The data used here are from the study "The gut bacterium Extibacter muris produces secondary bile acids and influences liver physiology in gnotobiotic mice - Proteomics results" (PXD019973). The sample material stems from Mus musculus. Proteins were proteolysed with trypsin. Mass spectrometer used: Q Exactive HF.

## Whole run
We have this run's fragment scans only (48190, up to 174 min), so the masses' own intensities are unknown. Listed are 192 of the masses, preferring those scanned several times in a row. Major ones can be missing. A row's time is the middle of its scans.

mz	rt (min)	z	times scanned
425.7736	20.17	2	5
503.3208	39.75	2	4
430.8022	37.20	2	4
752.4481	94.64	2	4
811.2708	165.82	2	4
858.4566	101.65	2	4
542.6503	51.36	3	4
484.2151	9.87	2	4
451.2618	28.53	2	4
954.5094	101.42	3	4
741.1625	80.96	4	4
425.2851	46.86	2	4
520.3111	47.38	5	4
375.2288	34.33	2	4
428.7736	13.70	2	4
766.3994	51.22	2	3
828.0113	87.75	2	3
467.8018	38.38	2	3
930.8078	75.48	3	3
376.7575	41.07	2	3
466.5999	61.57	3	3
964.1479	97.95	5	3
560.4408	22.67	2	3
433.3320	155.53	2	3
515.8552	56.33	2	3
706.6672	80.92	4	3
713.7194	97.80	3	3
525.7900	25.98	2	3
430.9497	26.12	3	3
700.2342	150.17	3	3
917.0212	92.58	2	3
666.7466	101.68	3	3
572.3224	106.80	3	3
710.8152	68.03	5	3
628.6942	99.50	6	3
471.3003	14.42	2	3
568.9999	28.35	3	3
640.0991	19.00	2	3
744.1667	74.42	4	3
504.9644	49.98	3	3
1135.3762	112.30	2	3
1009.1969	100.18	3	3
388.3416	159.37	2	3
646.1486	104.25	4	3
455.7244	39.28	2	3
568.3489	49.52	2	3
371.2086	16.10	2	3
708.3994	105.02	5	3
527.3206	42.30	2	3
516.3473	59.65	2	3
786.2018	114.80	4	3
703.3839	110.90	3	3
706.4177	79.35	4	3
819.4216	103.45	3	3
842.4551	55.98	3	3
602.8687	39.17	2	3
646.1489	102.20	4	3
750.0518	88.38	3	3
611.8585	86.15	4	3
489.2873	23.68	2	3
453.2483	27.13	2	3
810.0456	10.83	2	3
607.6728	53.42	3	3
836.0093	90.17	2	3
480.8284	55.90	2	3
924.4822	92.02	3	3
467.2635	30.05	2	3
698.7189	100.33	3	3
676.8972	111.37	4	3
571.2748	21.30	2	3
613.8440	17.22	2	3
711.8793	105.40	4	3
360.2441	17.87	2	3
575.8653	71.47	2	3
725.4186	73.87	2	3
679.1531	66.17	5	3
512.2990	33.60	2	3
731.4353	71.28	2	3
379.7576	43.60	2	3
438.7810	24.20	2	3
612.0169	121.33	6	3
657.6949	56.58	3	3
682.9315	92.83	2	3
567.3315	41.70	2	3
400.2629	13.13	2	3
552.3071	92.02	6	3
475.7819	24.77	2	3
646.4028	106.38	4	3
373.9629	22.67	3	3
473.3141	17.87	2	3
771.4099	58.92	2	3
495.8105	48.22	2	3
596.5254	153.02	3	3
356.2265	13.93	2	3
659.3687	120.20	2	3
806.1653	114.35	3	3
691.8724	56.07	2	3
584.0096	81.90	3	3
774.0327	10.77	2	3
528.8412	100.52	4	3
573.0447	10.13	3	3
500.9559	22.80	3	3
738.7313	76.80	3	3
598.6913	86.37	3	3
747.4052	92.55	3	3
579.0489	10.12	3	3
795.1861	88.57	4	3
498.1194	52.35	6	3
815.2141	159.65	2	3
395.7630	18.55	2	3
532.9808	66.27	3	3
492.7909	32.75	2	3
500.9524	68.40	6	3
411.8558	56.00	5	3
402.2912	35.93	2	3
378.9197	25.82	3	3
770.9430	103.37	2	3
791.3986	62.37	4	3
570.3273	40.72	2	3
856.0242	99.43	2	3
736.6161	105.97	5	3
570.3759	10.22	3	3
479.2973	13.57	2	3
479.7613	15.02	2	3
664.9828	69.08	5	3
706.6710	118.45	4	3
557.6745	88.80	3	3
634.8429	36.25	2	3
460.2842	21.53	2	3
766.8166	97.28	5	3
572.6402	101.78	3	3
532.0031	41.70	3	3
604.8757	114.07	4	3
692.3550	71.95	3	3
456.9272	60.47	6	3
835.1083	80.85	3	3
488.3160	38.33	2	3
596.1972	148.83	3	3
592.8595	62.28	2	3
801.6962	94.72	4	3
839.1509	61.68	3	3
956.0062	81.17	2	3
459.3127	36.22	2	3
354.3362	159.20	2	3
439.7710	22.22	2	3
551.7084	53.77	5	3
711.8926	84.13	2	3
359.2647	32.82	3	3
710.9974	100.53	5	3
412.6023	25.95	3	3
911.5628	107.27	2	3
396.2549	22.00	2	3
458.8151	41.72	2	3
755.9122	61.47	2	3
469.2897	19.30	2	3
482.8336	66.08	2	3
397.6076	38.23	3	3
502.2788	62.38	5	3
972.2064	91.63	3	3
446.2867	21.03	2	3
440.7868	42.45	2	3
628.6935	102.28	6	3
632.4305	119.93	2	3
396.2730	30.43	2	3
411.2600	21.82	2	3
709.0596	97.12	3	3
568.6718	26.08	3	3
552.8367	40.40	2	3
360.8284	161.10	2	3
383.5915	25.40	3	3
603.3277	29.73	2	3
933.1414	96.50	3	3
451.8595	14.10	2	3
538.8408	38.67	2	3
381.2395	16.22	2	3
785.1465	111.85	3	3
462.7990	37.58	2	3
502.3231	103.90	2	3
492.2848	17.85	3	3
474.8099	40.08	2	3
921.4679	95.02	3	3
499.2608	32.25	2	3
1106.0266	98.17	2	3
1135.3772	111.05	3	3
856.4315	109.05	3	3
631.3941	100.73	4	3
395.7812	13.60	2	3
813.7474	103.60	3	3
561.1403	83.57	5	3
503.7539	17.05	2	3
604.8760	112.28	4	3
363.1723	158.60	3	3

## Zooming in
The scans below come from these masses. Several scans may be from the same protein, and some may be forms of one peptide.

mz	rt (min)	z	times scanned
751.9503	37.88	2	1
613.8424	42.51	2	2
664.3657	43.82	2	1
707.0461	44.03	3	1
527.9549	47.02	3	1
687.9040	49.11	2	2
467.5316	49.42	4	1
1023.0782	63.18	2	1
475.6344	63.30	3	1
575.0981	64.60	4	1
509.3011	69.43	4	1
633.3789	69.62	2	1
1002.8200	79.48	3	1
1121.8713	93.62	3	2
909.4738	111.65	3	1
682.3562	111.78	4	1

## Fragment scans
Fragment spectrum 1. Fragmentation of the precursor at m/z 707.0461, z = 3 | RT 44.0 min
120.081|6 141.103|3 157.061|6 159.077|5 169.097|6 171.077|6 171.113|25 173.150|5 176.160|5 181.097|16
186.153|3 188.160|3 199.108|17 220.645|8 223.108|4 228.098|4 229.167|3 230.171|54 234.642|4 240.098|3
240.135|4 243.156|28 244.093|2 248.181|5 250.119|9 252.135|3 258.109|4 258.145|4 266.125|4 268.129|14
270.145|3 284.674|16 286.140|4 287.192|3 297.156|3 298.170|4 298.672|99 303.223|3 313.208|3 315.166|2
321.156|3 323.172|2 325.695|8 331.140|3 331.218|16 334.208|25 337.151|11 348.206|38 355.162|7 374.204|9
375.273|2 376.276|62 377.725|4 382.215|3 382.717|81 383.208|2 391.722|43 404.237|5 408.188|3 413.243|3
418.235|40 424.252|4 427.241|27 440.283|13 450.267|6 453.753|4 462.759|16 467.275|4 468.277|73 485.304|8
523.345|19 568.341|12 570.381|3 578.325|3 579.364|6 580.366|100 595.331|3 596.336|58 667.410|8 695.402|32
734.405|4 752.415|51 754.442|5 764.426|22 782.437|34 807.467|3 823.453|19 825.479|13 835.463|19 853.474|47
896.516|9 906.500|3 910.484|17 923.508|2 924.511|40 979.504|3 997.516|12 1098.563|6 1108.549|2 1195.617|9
Fragment assignments: 120.081 [Imm-F], 141.103 [AP-CO internal], 159.077 [SA internal], 169.097 [AP internal], 171.113 [PT-CO internal], 181.097 [PT-H2O internal], 199.108 [PT internal], 230.171 [intact tag], 234.642 [b2++], 240.135 [AAP internal], 244.093 [AGD internal], 252.135 [APT-H2O internal], 258.145 [VSA internal], 266.125 [HQ internal], 268.129 [PTS-H2O internal], 270.145 [APT internal], 286.140 [PTS internal], 297.156 [QVS-H2O internal], 298.672 [b3++], 303.223 [a1], 315.166 [QVS internal], 331.218 [b1], 348.206 [b4++], 376.276 [y1], 382.717 [b5-H2O++], 383.208 [b5-NH3++], 391.722 [b5++], 418.235 [b6-H2O++], 427.241 [b6++], 440.283 [a2], 450.267 [b2-H2O], 453.753 [b7-H2O++], 462.759 [b7++], 468.277 [b2], 523.345 [y2], 568.341 [a3], 578.325 [b3-H2O], 580.366 [y3], 596.336 [b3], 667.410 [a4], 695.402 [b4], 734.405 [y5-H2O], 752.415 [y5], 754.442 [a5], 764.426 [b5-H2O], 782.437 [b5], 823.453 [y6], 825.479 [a6], 835.463 [b6-H2O], 853.474 [b6], 896.516 [a7], 906.500 [b7-H2O], 910.484 [y7], 924.511 [b7], 979.504 [y8-H2O], 997.516 [y8], 1098.563 [y9], 1195.617 [y10]
Sequence: [TMT6plex]-THQVSAAPTSSAGDGFK[TMT6plex]
Estimated confidence: 99%
Source protein: Sterol carrier protein 2 (Scp2, P32020)

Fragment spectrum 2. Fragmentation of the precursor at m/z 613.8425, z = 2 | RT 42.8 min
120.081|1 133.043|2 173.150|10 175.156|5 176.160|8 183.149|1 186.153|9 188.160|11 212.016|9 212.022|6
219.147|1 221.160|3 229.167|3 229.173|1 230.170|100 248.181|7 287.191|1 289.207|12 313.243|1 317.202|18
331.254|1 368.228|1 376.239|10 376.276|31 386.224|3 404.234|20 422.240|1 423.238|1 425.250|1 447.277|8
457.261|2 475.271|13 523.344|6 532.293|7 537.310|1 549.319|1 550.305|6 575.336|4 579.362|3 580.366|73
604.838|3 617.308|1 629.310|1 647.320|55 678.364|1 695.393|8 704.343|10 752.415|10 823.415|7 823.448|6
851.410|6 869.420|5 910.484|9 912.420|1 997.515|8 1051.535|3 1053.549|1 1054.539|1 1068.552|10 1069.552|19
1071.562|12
Against scan 1, the neutral mass is about 892.45 Da lighter. The peaks in common include that scan's y1, y2, y3, y5, y6 and y7.
Fragment assignments: 120.081 [Imm-F], 230.170 [intact tag], 289.207 [a1], 317.202 [b1], 376.239 [a2], 376.276 [y1], 386.224 [b2-H2O], 404.234 [b2], 447.277 [a3], 457.261 [b3-H2O], 475.271 [b3], 523.344 [y2], 532.293 [b4], 580.366 [y3], 604.838 [parent-H2O++], 629.310 [b5-H2O], 647.320 [b5], 678.364 [y4-NH3], 695.393 [y4], 704.343 [b6], 752.415 [y5], 823.415 [a7], 823.448 [y6], 851.410 [b7], 910.484 [y7]
Sequence: [TMT6plex]-SSAGDGFK[TMT6plex]
Estimated confidence: 99%
Source protein: Sterol carrier protein 2 (Scp2, P32020)

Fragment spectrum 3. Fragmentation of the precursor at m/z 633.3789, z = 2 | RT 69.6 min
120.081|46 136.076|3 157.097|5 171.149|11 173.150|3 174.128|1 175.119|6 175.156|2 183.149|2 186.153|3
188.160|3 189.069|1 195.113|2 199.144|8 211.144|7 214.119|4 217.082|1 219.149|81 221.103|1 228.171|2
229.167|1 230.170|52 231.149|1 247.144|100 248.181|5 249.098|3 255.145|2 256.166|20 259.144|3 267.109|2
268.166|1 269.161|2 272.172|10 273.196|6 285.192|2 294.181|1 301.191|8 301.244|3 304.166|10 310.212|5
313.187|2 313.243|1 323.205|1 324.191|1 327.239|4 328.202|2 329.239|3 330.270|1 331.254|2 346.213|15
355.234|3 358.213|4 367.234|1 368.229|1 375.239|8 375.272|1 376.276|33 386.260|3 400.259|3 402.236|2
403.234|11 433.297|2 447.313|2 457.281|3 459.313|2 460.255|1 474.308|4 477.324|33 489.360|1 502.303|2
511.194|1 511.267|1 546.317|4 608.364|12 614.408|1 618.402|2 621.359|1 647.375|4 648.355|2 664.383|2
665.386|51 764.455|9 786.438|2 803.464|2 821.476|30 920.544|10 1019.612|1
Fragment assignments: 120.081 [Imm-F], 157.097 [VG internal], 171.149 [VV-CO internal], 189.069 [GM internal], 199.144 [VV internal], 214.119 [GVG internal], 219.149 [a2], 230.170 [intact tag], 247.144 [b2], 256.166 [VVG internal], 313.187 [VGVG internal], 328.202 [b3-H2O], 346.213 [b3], 355.234 [VVGV internal], 376.276 [y1], 402.236 [y6-H2O++], 403.234 [FVVG internal], 459.313 [y2-H2O], 474.308 [a5], 477.324 [y2], 502.303 [b5], 608.364 [y3], 647.375 [y4-H2O], 648.355 [y4-NH3], 665.386 [y4], 764.455 [y5], 803.464 [y6-H2O], 821.476 [y6], 920.544 [y7], 1019.612 [y8]
Sequence: VFVVGVGMTK[TMT6plex]
Estimated confidence: 99%
Source protein: Sterol carrier protein 2 (Scp2, P32020)

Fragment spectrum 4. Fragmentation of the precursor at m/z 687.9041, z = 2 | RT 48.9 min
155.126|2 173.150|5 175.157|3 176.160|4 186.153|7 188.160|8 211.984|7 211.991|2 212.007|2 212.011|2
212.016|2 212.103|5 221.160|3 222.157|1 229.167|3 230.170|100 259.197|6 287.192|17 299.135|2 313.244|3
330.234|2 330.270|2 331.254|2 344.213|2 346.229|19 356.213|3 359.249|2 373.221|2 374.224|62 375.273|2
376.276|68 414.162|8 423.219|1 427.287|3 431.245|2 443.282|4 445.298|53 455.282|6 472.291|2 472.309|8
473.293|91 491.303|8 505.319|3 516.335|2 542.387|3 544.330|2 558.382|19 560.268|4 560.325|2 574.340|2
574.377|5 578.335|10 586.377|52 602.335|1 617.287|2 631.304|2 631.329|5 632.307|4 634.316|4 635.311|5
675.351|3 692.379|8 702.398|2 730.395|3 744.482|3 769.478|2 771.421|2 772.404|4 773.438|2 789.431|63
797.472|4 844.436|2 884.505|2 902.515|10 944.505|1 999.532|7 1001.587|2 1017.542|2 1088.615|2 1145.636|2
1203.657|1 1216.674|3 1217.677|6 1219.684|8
Fragment assignments: 212.103 [PN internal], 230.170 [intact tag], 259.197 [a1], 287.192 [b1], 299.135 [PNS internal], 346.229 [a2], 356.213 [b2-H2O], 359.249 [y1-NH3], 374.224 [b2], 376.276 [y1], 414.162 [PNSD internal], 445.298 [a3], 455.282 [b3-H2O], 473.293 [b3], 491.303 [y2], 558.382 [a4], 560.325 [y3-H2O], 578.335 [y3], 586.377 [b4], 675.351 [y4-NH3], 692.379 [y4], 769.478 [a6], 771.421 [y5-H2O], 772.404 [y5-NH3], 789.431 [y5], 797.472 [b6], 884.505 [b7], 902.515 [y6], 999.532 [b8], 1001.587 [y7], 1088.615 [y8]
Sequence: [TMT6plex]-GSVLPNSDK[TMT6plex]
Estimated confidence: 99%
Source protein: Sterol carrier protein 2 (Scp2, P32020)
Likely also present: [TMT6plex]-GGSLGENQIK[TMT6plex]DEK[TMT6plex], charge 3, m/z 688.06; its peaks: 344.213 [b2], 431.245 [b3], 505.319 [y2], 544.330 [b4], 730.395 [b6], 844.436 [b7]

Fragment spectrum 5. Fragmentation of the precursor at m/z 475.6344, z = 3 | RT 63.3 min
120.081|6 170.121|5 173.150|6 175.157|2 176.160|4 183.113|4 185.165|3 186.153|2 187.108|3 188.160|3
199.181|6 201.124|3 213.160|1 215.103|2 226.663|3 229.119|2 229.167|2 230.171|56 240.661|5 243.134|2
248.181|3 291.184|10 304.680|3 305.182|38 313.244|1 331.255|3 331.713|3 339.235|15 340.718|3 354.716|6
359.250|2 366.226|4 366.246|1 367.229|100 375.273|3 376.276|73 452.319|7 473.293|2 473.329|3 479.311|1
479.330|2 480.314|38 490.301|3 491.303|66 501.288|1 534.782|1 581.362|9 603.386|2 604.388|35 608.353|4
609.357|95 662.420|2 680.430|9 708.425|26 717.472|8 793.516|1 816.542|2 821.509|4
Fragment assignments: 185.165 [VL-CO internal], 201.124 [EV-CO internal], 213.160 [VL internal], 229.119 [EV internal], 230.171 [intact tag], 240.661 [b2++], 243.134 [IE internal], 305.182 [b3++], 339.235 [a1], 354.716 [b4++], 359.250 [y1-NH3], 367.229 [b1], 376.276 [y1], 452.319 [a2], 473.293 [y6++], 480.314 [b2], 491.303 [y2], 581.362 [a3], 604.388 [y3], 609.357 [b3], 680.430 [a4], 708.425 [b4], 717.472 [y4], 793.516 [a5], 816.542 [y5], 821.509 [b5]
Sequence: [TMT6plex]-HIEVLIDK[TMT6plex]
Estimated confidence: 99%
Source protein: Sterol carrier protein 2 (Scp2, P32020)

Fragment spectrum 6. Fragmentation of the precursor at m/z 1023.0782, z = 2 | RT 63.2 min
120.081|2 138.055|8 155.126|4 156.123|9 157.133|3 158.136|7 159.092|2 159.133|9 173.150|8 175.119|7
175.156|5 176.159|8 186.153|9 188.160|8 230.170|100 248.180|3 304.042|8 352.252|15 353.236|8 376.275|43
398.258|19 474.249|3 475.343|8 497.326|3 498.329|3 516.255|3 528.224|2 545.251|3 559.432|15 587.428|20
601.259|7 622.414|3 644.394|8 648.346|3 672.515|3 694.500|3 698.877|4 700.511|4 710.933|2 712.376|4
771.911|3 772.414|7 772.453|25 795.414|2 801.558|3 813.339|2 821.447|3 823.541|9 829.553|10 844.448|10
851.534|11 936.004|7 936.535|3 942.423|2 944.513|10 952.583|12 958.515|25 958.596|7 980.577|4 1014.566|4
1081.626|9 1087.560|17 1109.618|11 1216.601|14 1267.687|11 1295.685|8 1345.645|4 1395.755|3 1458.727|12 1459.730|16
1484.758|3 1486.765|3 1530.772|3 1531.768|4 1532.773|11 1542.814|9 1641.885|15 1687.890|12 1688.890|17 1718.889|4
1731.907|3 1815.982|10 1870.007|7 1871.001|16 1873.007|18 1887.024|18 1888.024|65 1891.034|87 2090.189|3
Fragment assignments: 120.081 [Imm-F], 230.170 [intact tag], 376.275 [y1], 475.343 [y2], 559.432 [a1], 587.428 [b1], 622.414 [y3], 648.346 [b7++], 672.515 [a2], 700.511 [b2], 712.376 [b8++], 801.558 [a3], 829.553 [b3], 936.535 [y6], 958.596 [b4], 1014.566 [parent-NH3++], 1081.626 [a5], 1087.560 [y7], 1109.618 [b5], 1216.601 [y8], 1267.687 [a7], 1295.685 [b7], 1345.645 [y9], 1458.727 [y10], 1459.730 [y10 M+1]
Sequence: [TMT6plex]-K[TMT6plex]LEEEGEQFVK[TMT6plex] + a sodium ion in place of a proton (+21.982 Da) (site open)
Estimated confidence: 90%
Source protein: Sterol carrier protein 2 (Scp2, P32020)

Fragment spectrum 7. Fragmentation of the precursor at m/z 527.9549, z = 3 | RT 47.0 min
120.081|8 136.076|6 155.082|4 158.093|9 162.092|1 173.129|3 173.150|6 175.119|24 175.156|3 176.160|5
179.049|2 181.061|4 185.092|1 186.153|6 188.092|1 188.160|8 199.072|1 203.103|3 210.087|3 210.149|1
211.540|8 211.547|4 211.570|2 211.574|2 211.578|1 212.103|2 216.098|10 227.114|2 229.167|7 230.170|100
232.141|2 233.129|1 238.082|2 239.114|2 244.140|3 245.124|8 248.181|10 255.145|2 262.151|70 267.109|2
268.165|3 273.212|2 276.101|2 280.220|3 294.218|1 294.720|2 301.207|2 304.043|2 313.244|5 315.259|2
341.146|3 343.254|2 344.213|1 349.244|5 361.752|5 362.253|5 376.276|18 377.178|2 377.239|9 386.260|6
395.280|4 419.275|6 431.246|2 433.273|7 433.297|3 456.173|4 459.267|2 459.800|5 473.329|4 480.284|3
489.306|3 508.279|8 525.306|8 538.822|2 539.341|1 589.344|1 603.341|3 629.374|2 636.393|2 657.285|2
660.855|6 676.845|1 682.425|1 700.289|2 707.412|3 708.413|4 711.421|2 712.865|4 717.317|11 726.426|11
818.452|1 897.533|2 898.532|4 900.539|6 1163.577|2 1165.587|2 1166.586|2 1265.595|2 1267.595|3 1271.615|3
Fragment assignments: 120.081 [Imm-F], 158.093 [y1-NH3], 175.119 [y1], 212.103 [PGG internal], 230.170 [intact tag], 244.140 [y2-H2O], 245.124 [y2-NH3], 262.151 [y2], 341.146 [PGGE internal], 349.244 [a1], 377.178 [y3], 377.239 [b1], 433.273 [b3++], 456.173 [PGGEN[Deamidated] internal], 480.284 [a2], 508.279 [b2], 538.822 [b6++], 603.341 [b7++], 660.855 [b8++], 700.289 [y7-NH3], 717.317 [y7]
Sequence: [TMT6plex]-FMK[TMT6plex]PGGEN[Deamidated]SR
Estimated confidence: 99%
Source protein: Sterol carrier protein 2 (Scp2, P32020)

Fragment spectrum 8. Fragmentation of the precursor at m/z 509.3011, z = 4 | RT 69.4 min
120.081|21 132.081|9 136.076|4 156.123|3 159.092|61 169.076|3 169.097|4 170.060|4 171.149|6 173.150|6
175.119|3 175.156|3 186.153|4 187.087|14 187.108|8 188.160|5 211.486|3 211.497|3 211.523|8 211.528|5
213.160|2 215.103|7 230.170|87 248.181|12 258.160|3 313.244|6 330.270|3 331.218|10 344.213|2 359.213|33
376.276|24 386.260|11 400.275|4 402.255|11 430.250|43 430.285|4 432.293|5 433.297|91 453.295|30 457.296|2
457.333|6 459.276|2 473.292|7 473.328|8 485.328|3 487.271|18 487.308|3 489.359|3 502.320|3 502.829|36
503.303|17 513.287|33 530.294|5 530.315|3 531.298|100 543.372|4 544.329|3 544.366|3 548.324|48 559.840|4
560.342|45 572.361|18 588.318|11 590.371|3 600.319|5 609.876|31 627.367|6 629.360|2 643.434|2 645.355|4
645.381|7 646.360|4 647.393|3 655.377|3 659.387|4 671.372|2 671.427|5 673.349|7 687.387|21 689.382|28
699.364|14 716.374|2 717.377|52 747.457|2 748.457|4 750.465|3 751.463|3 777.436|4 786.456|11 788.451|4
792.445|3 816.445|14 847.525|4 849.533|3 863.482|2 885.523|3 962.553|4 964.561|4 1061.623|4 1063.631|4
Fragment assignments: 159.092 [Imm-W], 187.108 [VD-CO internal], 215.103 [VD internal], 230.170 [intact tag], 331.218 [a1], 359.213 [b1], 376.276 [y1], 402.255 [a2], 430.250 [b2], 433.297 [y2], 453.295 [y4++], 457.333 [VK[TMT6plex] internal], 473.292 [K[TMT6plex]N[Deamidated] internal], 502.829 [y5++], 503.303 [a3], 513.287 [b3-H2O], 530.315 [y3-H2O], 531.298 [b3], 548.324 [y3], 560.342 [y6++], 572.361 [DVK[TMT6plex] internal], 609.876 [y7++], 671.427 [VDVK[TMT6plex] internal], 687.387 [DVK[TMT6plex]N[Deamidated] internal], 689.382 [a4], 699.364 [b4-H2O], 717.377 [b4], 788.451 [a5], 792.445 [b10-H2O++], 816.445 [b5]
Sequence: [TMT6plex]-EATWVVDVK[TMT6plex]N[Deamidated]GK[TMT6plex]
Estimated confidence: 99%
Source protein: Sterol carrier protein 2 (Scp2, P32020)

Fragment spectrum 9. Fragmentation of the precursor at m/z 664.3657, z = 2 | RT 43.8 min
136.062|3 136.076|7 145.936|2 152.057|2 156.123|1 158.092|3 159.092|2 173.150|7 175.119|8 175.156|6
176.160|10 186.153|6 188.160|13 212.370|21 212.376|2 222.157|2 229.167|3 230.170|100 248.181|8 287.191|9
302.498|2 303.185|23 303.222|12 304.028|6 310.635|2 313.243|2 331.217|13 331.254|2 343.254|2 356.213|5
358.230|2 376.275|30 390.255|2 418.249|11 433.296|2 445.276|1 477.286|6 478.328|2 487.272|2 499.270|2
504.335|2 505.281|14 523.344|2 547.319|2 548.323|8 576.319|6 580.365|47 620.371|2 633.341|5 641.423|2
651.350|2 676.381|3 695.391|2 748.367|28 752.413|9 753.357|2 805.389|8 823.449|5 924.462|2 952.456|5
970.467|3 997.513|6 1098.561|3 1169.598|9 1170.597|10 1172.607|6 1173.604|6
Against scan 2, the neutral mass is about 101.05 Da heavier. Shared peaks include scan 2's y1, y2, y3, y4, y5 and y6. Moved by the same mass: that scan's b1 to 418.249 (b2 here), b2 to 505.281 (b3 here), b3 to 576.319 (b4 here), b4 to 633.341 (b5 here), b5 to 748.367 (b6 here).
Fragment assignments: 230.170 [intact tag], 303.222 [a1], 331.217 [b1], 376.275 [y1], 390.255 [a2], 418.249 [b2], 477.286 [a3], 487.272 [b3-H2O], 505.281 [b3], 523.344 [y2], 548.323 [a4], 576.319 [b4], 580.365 [y3], 633.341 [b5], 695.391 [y4], 748.367 [b6], 752.413 [y5], 805.389 [b7], 823.449 [y6], 924.462 [a8], 952.456 [b8], 997.513 [y8]
Sequence: [TMT6plex]-TSSAGDGFK[TMT6plex]
Estimated confidence: 99%
Source protein: Sterol carrier protein 2 (Scp2, P32020)

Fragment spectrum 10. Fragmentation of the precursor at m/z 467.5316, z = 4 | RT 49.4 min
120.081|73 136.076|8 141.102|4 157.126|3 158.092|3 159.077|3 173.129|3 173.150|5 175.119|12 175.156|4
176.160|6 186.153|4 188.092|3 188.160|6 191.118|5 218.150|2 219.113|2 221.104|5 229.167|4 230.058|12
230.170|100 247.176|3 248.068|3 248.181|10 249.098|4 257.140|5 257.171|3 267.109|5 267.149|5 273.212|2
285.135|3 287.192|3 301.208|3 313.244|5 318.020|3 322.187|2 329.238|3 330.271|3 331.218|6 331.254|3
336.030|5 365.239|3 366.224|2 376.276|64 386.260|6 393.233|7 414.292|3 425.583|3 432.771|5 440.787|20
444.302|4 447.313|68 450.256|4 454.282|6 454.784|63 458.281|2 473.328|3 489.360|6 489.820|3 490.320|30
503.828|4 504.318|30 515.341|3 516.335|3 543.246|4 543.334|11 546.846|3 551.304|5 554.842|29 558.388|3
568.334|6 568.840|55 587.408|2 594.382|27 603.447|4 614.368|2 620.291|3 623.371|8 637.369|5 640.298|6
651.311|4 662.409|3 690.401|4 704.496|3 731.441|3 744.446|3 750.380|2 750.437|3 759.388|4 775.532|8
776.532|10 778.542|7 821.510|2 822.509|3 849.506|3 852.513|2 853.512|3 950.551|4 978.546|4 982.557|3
Fragment assignments: 120.081 [Imm-F], 136.076 [Imm-Y], 159.077 [GT internal], 191.118 [FA-CO internal], 219.113 [FA internal], 230.170 [intact tag], 249.098 [EH-H2O internal], 257.140 [HF-CO internal], 267.109 [EH internal], 285.135 [HF internal], 365.239 [a1], 366.224 [y4++], 376.276 [y1], 393.233 [b1], 447.313 [y2], 450.256 [b2], 454.784 [b4++], 504.318 [b5++], 516.335 [GTK[TMT6plex] internal], 551.304 [b3], 568.840 [b6++], 594.382 [y3], 637.369 [b7++], 731.441 [y4]
Sequence: [TMT6plex]-YGTK[TMT6plex]VEHFAK[TMT6plex]
Estimated confidence: 99%
Source protein: Sterol carrier protein 2 (Scp2, P32020)

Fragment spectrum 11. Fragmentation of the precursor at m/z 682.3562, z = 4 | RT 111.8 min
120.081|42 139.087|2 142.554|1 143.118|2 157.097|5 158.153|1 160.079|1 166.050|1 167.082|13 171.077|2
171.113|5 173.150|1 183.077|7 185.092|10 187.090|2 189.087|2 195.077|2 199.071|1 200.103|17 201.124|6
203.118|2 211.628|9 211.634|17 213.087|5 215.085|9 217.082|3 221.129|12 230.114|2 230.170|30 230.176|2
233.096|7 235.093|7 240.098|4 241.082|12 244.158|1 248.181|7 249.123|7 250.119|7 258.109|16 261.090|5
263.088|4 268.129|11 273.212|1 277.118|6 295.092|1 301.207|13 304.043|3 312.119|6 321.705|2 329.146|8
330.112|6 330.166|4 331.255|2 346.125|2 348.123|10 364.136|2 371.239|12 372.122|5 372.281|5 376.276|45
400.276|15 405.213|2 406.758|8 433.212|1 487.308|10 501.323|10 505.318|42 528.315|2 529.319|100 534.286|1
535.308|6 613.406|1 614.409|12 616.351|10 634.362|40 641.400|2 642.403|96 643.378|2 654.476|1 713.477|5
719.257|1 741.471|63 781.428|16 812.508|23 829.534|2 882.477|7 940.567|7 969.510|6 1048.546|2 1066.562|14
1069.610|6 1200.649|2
Fragment assignments: 120.081 [Imm-F], 143.118 [VA-CO internal], 157.097 [PS-CO internal], 167.082 [PS-H2O internal], 171.077 [ST-H2O internal], 171.113 [VA internal], 185.092 [PS internal], 189.087 [ST internal], 199.071 [TD-H2O internal], 200.103 [AQ internal], 215.085 [MT-H2O internal], 217.082 [TD internal], 221.129 [TF-CO internal], 230.114 [QE-CO internal], 230.170 [intact tag], 233.096 [MT internal], 235.093 [MM-CO internal], 240.098 [QE-H2O internal], 244.158 [y2-H2O++], 249.123 [TF internal], 258.109 [QE internal], 261.090 [EM internal], 263.088 [MM internal], 273.212 [a1], 277.118 [FE internal], 301.207 [b1], 329.146 [AQE internal], 330.112 [MTD-H2O internal], 330.166 [TDL internal], 346.125 [MMT-H2O internal], 348.123 [MTD internal], 364.136 [MMT internal], 372.281 [a2], 376.276 [y1], 400.276 [b2], 487.308 [y2-H2O], 501.323 [a3], 505.318 [y2], 529.319 [b3], 614.409 [a4], 616.351 [y3-H2O], 634.362 [y3], 642.403 [b4], 713.477 [a5], 741.471 [b5], 781.428 [y4], 812.508 [b6], 882.477 [y5], 940.567 [b7], 969.510 [y6], 1048.546 [y7-H2O], 1066.562 [y7], 1069.610 [b8], 1200.649 [b9]
Sequence: [TMT6plex]-AVEIVAQEMMTDLPSTFEEK[TMT6plex]
Estimated confidence: 99%
Source protein: Sterol carrier protein 2 (Scp2, P32020)

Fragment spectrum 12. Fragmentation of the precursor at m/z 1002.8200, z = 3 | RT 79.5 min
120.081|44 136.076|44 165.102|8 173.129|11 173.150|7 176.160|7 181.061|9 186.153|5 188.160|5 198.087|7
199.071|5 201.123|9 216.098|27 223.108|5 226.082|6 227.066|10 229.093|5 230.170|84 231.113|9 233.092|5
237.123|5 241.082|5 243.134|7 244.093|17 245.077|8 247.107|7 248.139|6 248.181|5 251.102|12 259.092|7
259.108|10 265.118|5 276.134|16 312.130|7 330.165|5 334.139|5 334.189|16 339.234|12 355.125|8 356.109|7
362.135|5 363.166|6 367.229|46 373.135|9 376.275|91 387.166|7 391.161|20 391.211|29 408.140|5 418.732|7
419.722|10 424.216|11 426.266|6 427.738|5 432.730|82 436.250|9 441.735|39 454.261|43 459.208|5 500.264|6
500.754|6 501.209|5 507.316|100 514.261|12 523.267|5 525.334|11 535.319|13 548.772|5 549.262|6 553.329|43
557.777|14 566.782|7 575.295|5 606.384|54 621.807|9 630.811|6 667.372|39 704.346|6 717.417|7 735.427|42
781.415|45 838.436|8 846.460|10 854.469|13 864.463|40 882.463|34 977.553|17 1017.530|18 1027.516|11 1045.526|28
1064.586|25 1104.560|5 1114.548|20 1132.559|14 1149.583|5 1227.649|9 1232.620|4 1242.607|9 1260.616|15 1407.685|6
Fragment assignments: 120.081 [Imm-F], 136.076 [Imm-Y], 173.129 [SL-CO internal], 198.087 [NT-H2O internal], 201.123 [SL internal], 216.098 [NT internal], 223.108 [YS-CO internal], 227.066 [DE-H2O internal], 229.093 [NN internal], 230.170 [intact tag], 233.092 [YS-H2O internal], 237.123 [TY-CO internal], 241.082 [EE-H2O internal], 243.134 [LE internal], 244.093 [QD internal], 245.077 [DE internal], 247.107 [TY-H2O internal], 248.139 [QF-CO internal], 251.102 [YS internal], 259.092 [EE internal], 265.118 [TY internal], 276.134 [QF internal], 330.165 [SLE internal], 334.189 [b4++], 339.234 [a1], 355.125 [QDE-H2O internal], 363.166 [SQF internal], 367.229 [b1], 373.135 [QDE internal], 376.275 [y1], 391.161 [FQD internal], 391.211 [b5++], 408.140 [DEY internal], 426.266 [a2], 432.730 [b6-H2O++], 436.250 [b2-H2O], 441.735 [b6++], 454.261 [b2], 459.208 [SLEE internal], 507.316 [y2], 514.261 [b7-H2O++], 523.267 [b7++], 525.334 [a3], 535.319 [b3-H2O], 553.329 [b3], 557.777 [b8-H2O++], 566.782 [b8++], 606.384 [y3], 621.807 [b9-H2O++], 630.811 [b9++], 667.372 [b4], 704.346 [b10++], 717.417 [y4-H2O], 735.427 [y4], 781.415 [b5], 846.460 [y5-H2O], 854.469 [a6], 864.463 [y5], 882.463 [b6], 977.553 [y6], 1017.530 [a7], 1027.516 [b7-H2O], 1045.526 [b7], 1064.586 [y7], 1104.560 [a8], 1114.548 [b8-H2O], 1132.559 [b8], 1227.649 [y8], 1232.620 [a9], 1242.607 [b9-H2O], 1260.616 [b9], 1407.685 [b10]
Sequence: [TMT6plex]-HSVNNTYSQFQDEYSLEEVMK[TMT6plex]
Estimated confidence: 99%
Source protein: Sterol carrier protein 2 (Scp2, P32020)

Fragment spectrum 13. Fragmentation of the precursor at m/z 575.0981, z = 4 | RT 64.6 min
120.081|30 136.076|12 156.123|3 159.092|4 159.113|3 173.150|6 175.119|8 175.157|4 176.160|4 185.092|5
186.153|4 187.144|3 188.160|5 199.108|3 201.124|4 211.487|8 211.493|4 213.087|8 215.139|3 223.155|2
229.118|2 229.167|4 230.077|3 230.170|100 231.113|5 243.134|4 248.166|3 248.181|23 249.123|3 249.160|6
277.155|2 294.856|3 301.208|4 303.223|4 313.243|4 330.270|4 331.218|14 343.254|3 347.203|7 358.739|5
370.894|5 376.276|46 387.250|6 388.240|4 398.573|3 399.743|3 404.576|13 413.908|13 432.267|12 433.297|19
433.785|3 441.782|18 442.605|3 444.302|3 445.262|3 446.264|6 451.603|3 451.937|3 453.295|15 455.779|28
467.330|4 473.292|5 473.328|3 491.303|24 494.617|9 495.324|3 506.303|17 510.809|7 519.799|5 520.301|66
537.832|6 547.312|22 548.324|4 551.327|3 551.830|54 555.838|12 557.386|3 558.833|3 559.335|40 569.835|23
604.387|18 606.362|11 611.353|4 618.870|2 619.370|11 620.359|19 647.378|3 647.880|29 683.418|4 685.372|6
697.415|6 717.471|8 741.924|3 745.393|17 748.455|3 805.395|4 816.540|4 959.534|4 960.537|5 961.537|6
Against scan 5, this peptide measures about 872.48 Da heavier. The peaks in common include that scan's y1, y2, y3, y4, y5 and y6++.
Fragment assignments: 230.170 [intact tag], 303.223 [a1], 331.218 [b1], 376.276 [y1], 413.908 [b7+++], 432.267 [b2], 451.603 [b8+++], 451.937 [b8+++ M+1], 473.292 [y6++], 491.303 [y2], 494.617 [b9+++], 551.830 [b6++], 604.387 [y3], 611.353 [b7-H2O++], 620.359 [b7++], 717.471 [y4], 745.393 [b5], 816.540 [y5]
Sequence: [TMT6plex]-TTPTDK[TMT6plex]HIEVLIDK[TMT6plex]
Estimated confidence: 99%
Source protein: Sterol carrier protein 2 (Scp2, P32020)

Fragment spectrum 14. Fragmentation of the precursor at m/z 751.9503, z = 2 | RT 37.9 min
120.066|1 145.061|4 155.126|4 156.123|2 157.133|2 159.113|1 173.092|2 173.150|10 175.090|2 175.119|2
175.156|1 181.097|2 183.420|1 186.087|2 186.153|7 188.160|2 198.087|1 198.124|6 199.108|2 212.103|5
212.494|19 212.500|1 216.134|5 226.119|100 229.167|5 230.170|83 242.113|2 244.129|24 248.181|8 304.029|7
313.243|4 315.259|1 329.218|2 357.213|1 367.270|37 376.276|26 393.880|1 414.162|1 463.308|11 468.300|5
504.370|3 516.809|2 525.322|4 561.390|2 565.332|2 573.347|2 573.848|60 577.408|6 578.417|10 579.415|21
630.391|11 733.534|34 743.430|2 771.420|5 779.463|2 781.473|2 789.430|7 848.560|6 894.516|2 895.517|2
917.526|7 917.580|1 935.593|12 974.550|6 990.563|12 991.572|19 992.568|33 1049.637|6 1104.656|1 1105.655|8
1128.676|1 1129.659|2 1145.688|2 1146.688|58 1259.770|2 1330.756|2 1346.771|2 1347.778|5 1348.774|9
Fragment assignments: 145.061 [b2], 212.103 [PN internal], 216.134 [a3], 226.119 [b3-H2O], 230.170 [intact tag], 244.129 [b3], 329.218 [a4], 357.213 [b4], 376.276 [y1], 414.162 [PNSD internal], 516.809 [y5-NH3++], 525.322 [y5++], 565.332 [y6-NH3++], 573.848 [y6++], 630.391 [y7++], 733.534 [y2], 743.430 [parent-NH3++], 771.420 [PNSDK[TMT6plex] internal], 848.560 [y3], 917.580 [y4-H2O], 935.593 [y4], 1049.637 [y5], 1128.676 [y6-H2O], 1129.659 [y6-NH3], 1146.688 [y6], 1259.770 [y7]
Sequence: GSVLPNSDK[TMT6plex]K[TMT6plex]
Estimated confidence: 99%
Source protein: Sterol carrier protein 2 (Scp2, P32020)

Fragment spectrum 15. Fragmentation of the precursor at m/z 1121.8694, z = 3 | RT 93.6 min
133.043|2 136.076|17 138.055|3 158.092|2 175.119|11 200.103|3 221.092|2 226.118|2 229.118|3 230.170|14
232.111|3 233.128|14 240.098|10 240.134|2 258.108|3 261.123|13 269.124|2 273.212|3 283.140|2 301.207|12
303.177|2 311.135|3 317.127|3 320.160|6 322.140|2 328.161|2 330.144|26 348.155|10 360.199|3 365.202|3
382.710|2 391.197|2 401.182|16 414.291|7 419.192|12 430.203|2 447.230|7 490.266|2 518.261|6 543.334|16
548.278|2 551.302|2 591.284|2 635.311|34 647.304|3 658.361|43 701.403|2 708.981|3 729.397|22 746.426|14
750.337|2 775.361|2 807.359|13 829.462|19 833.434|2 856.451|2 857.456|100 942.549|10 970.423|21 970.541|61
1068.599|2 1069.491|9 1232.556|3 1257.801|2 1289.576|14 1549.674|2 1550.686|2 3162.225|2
Fragment assignments: 133.043 [Imm-C(cam)], 136.076 [Imm-Y], 158.092 [y1-NH3], 175.119 [y1], 200.103 [AQ internal], 221.092 [GY internal], 229.118 [VE internal], 230.170 [intact tag], 233.128 [PY-CO internal], 240.098 [EQ-H2O internal], 258.108 [EQ internal], 261.123 [PY internal], 273.212 [a1], 301.207 [b1], 303.177 [y2], 317.127 [C[Carbamidomethyl]VG internal], 320.160 [VGY internal], 322.140 [YSA internal], 330.144 [PYS-H2O internal], 348.155 [PYS internal], 360.199 [y3], 414.291 [b2], 419.192 [PYSA internal], 430.203 [y4-NH3], 447.230 [y4], 518.261 [PYSAV internal], 543.334 [b3], 548.278 [y5], 635.311 [y6], 647.304 [PYSAVE internal], 658.361 [b4], 701.403 [a5], 729.397 [b5], 750.337 [y7], 807.359 [y8], 829.462 [a6], 857.456 [b6], 942.549 [a7], 970.423 [y9], 970.541 [b7], 1069.491 [y10], 1232.556 [y11], 1289.576 [y12]
Sequence: [TMT6plex]-ALEDAQIPYSAVEQAC[Carbamidomethyl]VGYVYGDSTSGQR
Estimated confidence: 99%
Source protein: Sterol carrier protein 2 (Scp2, P32020)

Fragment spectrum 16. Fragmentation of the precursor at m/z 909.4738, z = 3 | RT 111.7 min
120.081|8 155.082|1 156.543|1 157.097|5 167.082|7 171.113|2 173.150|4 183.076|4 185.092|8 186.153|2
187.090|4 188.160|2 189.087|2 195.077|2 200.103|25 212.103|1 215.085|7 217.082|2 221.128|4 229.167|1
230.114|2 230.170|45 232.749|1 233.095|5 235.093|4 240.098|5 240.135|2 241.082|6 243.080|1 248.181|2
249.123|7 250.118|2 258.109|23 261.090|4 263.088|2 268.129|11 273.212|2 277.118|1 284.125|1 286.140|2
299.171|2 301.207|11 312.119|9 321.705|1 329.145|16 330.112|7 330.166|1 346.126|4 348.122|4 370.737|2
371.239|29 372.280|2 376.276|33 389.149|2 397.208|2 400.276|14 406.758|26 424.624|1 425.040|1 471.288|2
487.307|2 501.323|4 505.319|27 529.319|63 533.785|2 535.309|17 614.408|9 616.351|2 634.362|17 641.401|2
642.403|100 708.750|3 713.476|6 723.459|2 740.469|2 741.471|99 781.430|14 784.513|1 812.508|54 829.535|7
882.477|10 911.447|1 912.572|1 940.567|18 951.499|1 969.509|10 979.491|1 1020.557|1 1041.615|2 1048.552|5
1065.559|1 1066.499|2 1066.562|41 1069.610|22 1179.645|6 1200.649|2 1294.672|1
Same neutral mass as scan 11, at another charge and at about the same time. The peaks in common include that scan's b9, y1, y2, y3, y4, y5, y6 and y7.
Fragment assignments: 120.081 [Imm-F], 157.097 [PS-CO internal], 167.082 [PS-H2O internal], 171.113 [VA internal], 185.092 [PS internal], 189.087 [ST internal], 200.103 [AQ internal], 215.085 [MT-H2O internal], 217.082 [TD internal], 221.128 [TF-CO internal], 230.114 [QE-CO internal], 230.170 [intact tag], 233.095 [MT internal], 235.093 [MM-CO internal], 240.098 [QE-H2O internal], 243.080 [EM-H2O internal], 249.123 [TF internal], 258.109 [QE internal], 261.090 [EM internal], 263.088 [MM internal], 268.129 [PST-H2O internal], 273.212 [a1], 277.118 [FE internal], 286.140 [PST internal], 299.171 [VAQ internal], 301.207 [b1], 329.145 [AQE internal], 330.112 [MTD-H2O internal], 330.166 [TDL internal], 348.122 [MTD internal], 372.280 [a2], 376.276 [y1], 389.149 [QEM internal], 400.276 [b2], 487.307 [y2-H2O], 501.323 [a3], 505.319 [y2], 529.319 [b3], 533.785 [y7++], 614.408 [a4], 616.351 [y3-H2O], 634.362 [y3], 642.403 [b4], 713.476 [a5], 723.459 [b5-H2O], 741.471 [b5], 781.430 [y4], 784.513 [a6], 812.508 [b6], 882.477 [y5], 912.572 [a7], 940.567 [b7], 951.499 [y6-H2O], 969.509 [y6], 1041.615 [a8], 1048.552 [y7-H2O], 1066.562 [y7], 1069.610 [b8], 1179.645 [y8], 1200.649 [b9], 1294.672 [y9]
Sequence: [TMT6plex]-AVEIVAQEMMTDLPSTFEEK[TMT6plex]
Estimated confidence: 99%
Source protein: Sterol carrier protein 2 (Scp2, P32020)

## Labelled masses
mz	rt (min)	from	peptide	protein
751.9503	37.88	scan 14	GSVLPNSDK[TMT6plex]K[TMT6plex]	Scp2
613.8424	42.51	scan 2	[TMT6plex]-SSAGDGFK[TMT6plex]	Scp2
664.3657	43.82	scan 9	[TMT6plex]-TSSAGDGFK[TMT6plex]	Scp2
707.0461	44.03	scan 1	[TMT6plex]-THQVSAAPTSSAGDGFK[TMT6plex]	Scp2
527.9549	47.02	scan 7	[TMT6plex]-FMK[TMT6plex]PGGEN[Deamidated]SR	Scp2
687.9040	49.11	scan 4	[TMT6plex]-GSVLPNSDK[TMT6plex]	Scp2
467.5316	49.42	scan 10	[TMT6plex]-YGTK[TMT6plex]VEHFAK[TMT6plex]	Scp2
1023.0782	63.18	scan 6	[TMT6plex]-K[TMT6plex]LEEEGEQFVK[TMT6plex] + a sodium ion in place of a proton (+21.982 Da) (site open)	Scp2
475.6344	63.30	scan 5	[TMT6plex]-HIEVLIDK[TMT6plex]	Scp2
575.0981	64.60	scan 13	[TMT6plex]-TTPTDK[TMT6plex]HIEVLIDK[TMT6plex]	Scp2
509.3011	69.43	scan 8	[TMT6plex]-EATWVVDVK[TMT6plex]N[Deamidated]GK[TMT6plex]	Scp2
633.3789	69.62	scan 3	VFVVGVGMTK[TMT6plex]	Scp2
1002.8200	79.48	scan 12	[TMT6plex]-HSVNNTYSQFQDEYSLEEVMK[TMT6plex]	Scp2
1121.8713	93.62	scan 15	[TMT6plex]-ALEDAQIPYSAVEQAC[Carbamidomethyl]VGYVYGDSTSGQR	Scp2
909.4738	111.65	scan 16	[TMT6plex]-AVEIVAQEMMTDLPSTFEEK[TMT6plex]	Scp2
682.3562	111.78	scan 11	[TMT6plex]-AVEIVAQEMMTDLPSTFEEK[TMT6plex]	Scp2

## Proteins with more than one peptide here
- Scans 1, 2, 3, 4, 5, 6, 7, 8, 9, 10, 11, 12, 13, 14, 15 and 16: 15 peptides of Sterol carrier protein 2 (Scp2, P32020). These scans cover residues 14-33, 46-74, 137-150, 174-183, 191-211, 251-270, 416-432, 443-453 and 471-492 of its 547 residues.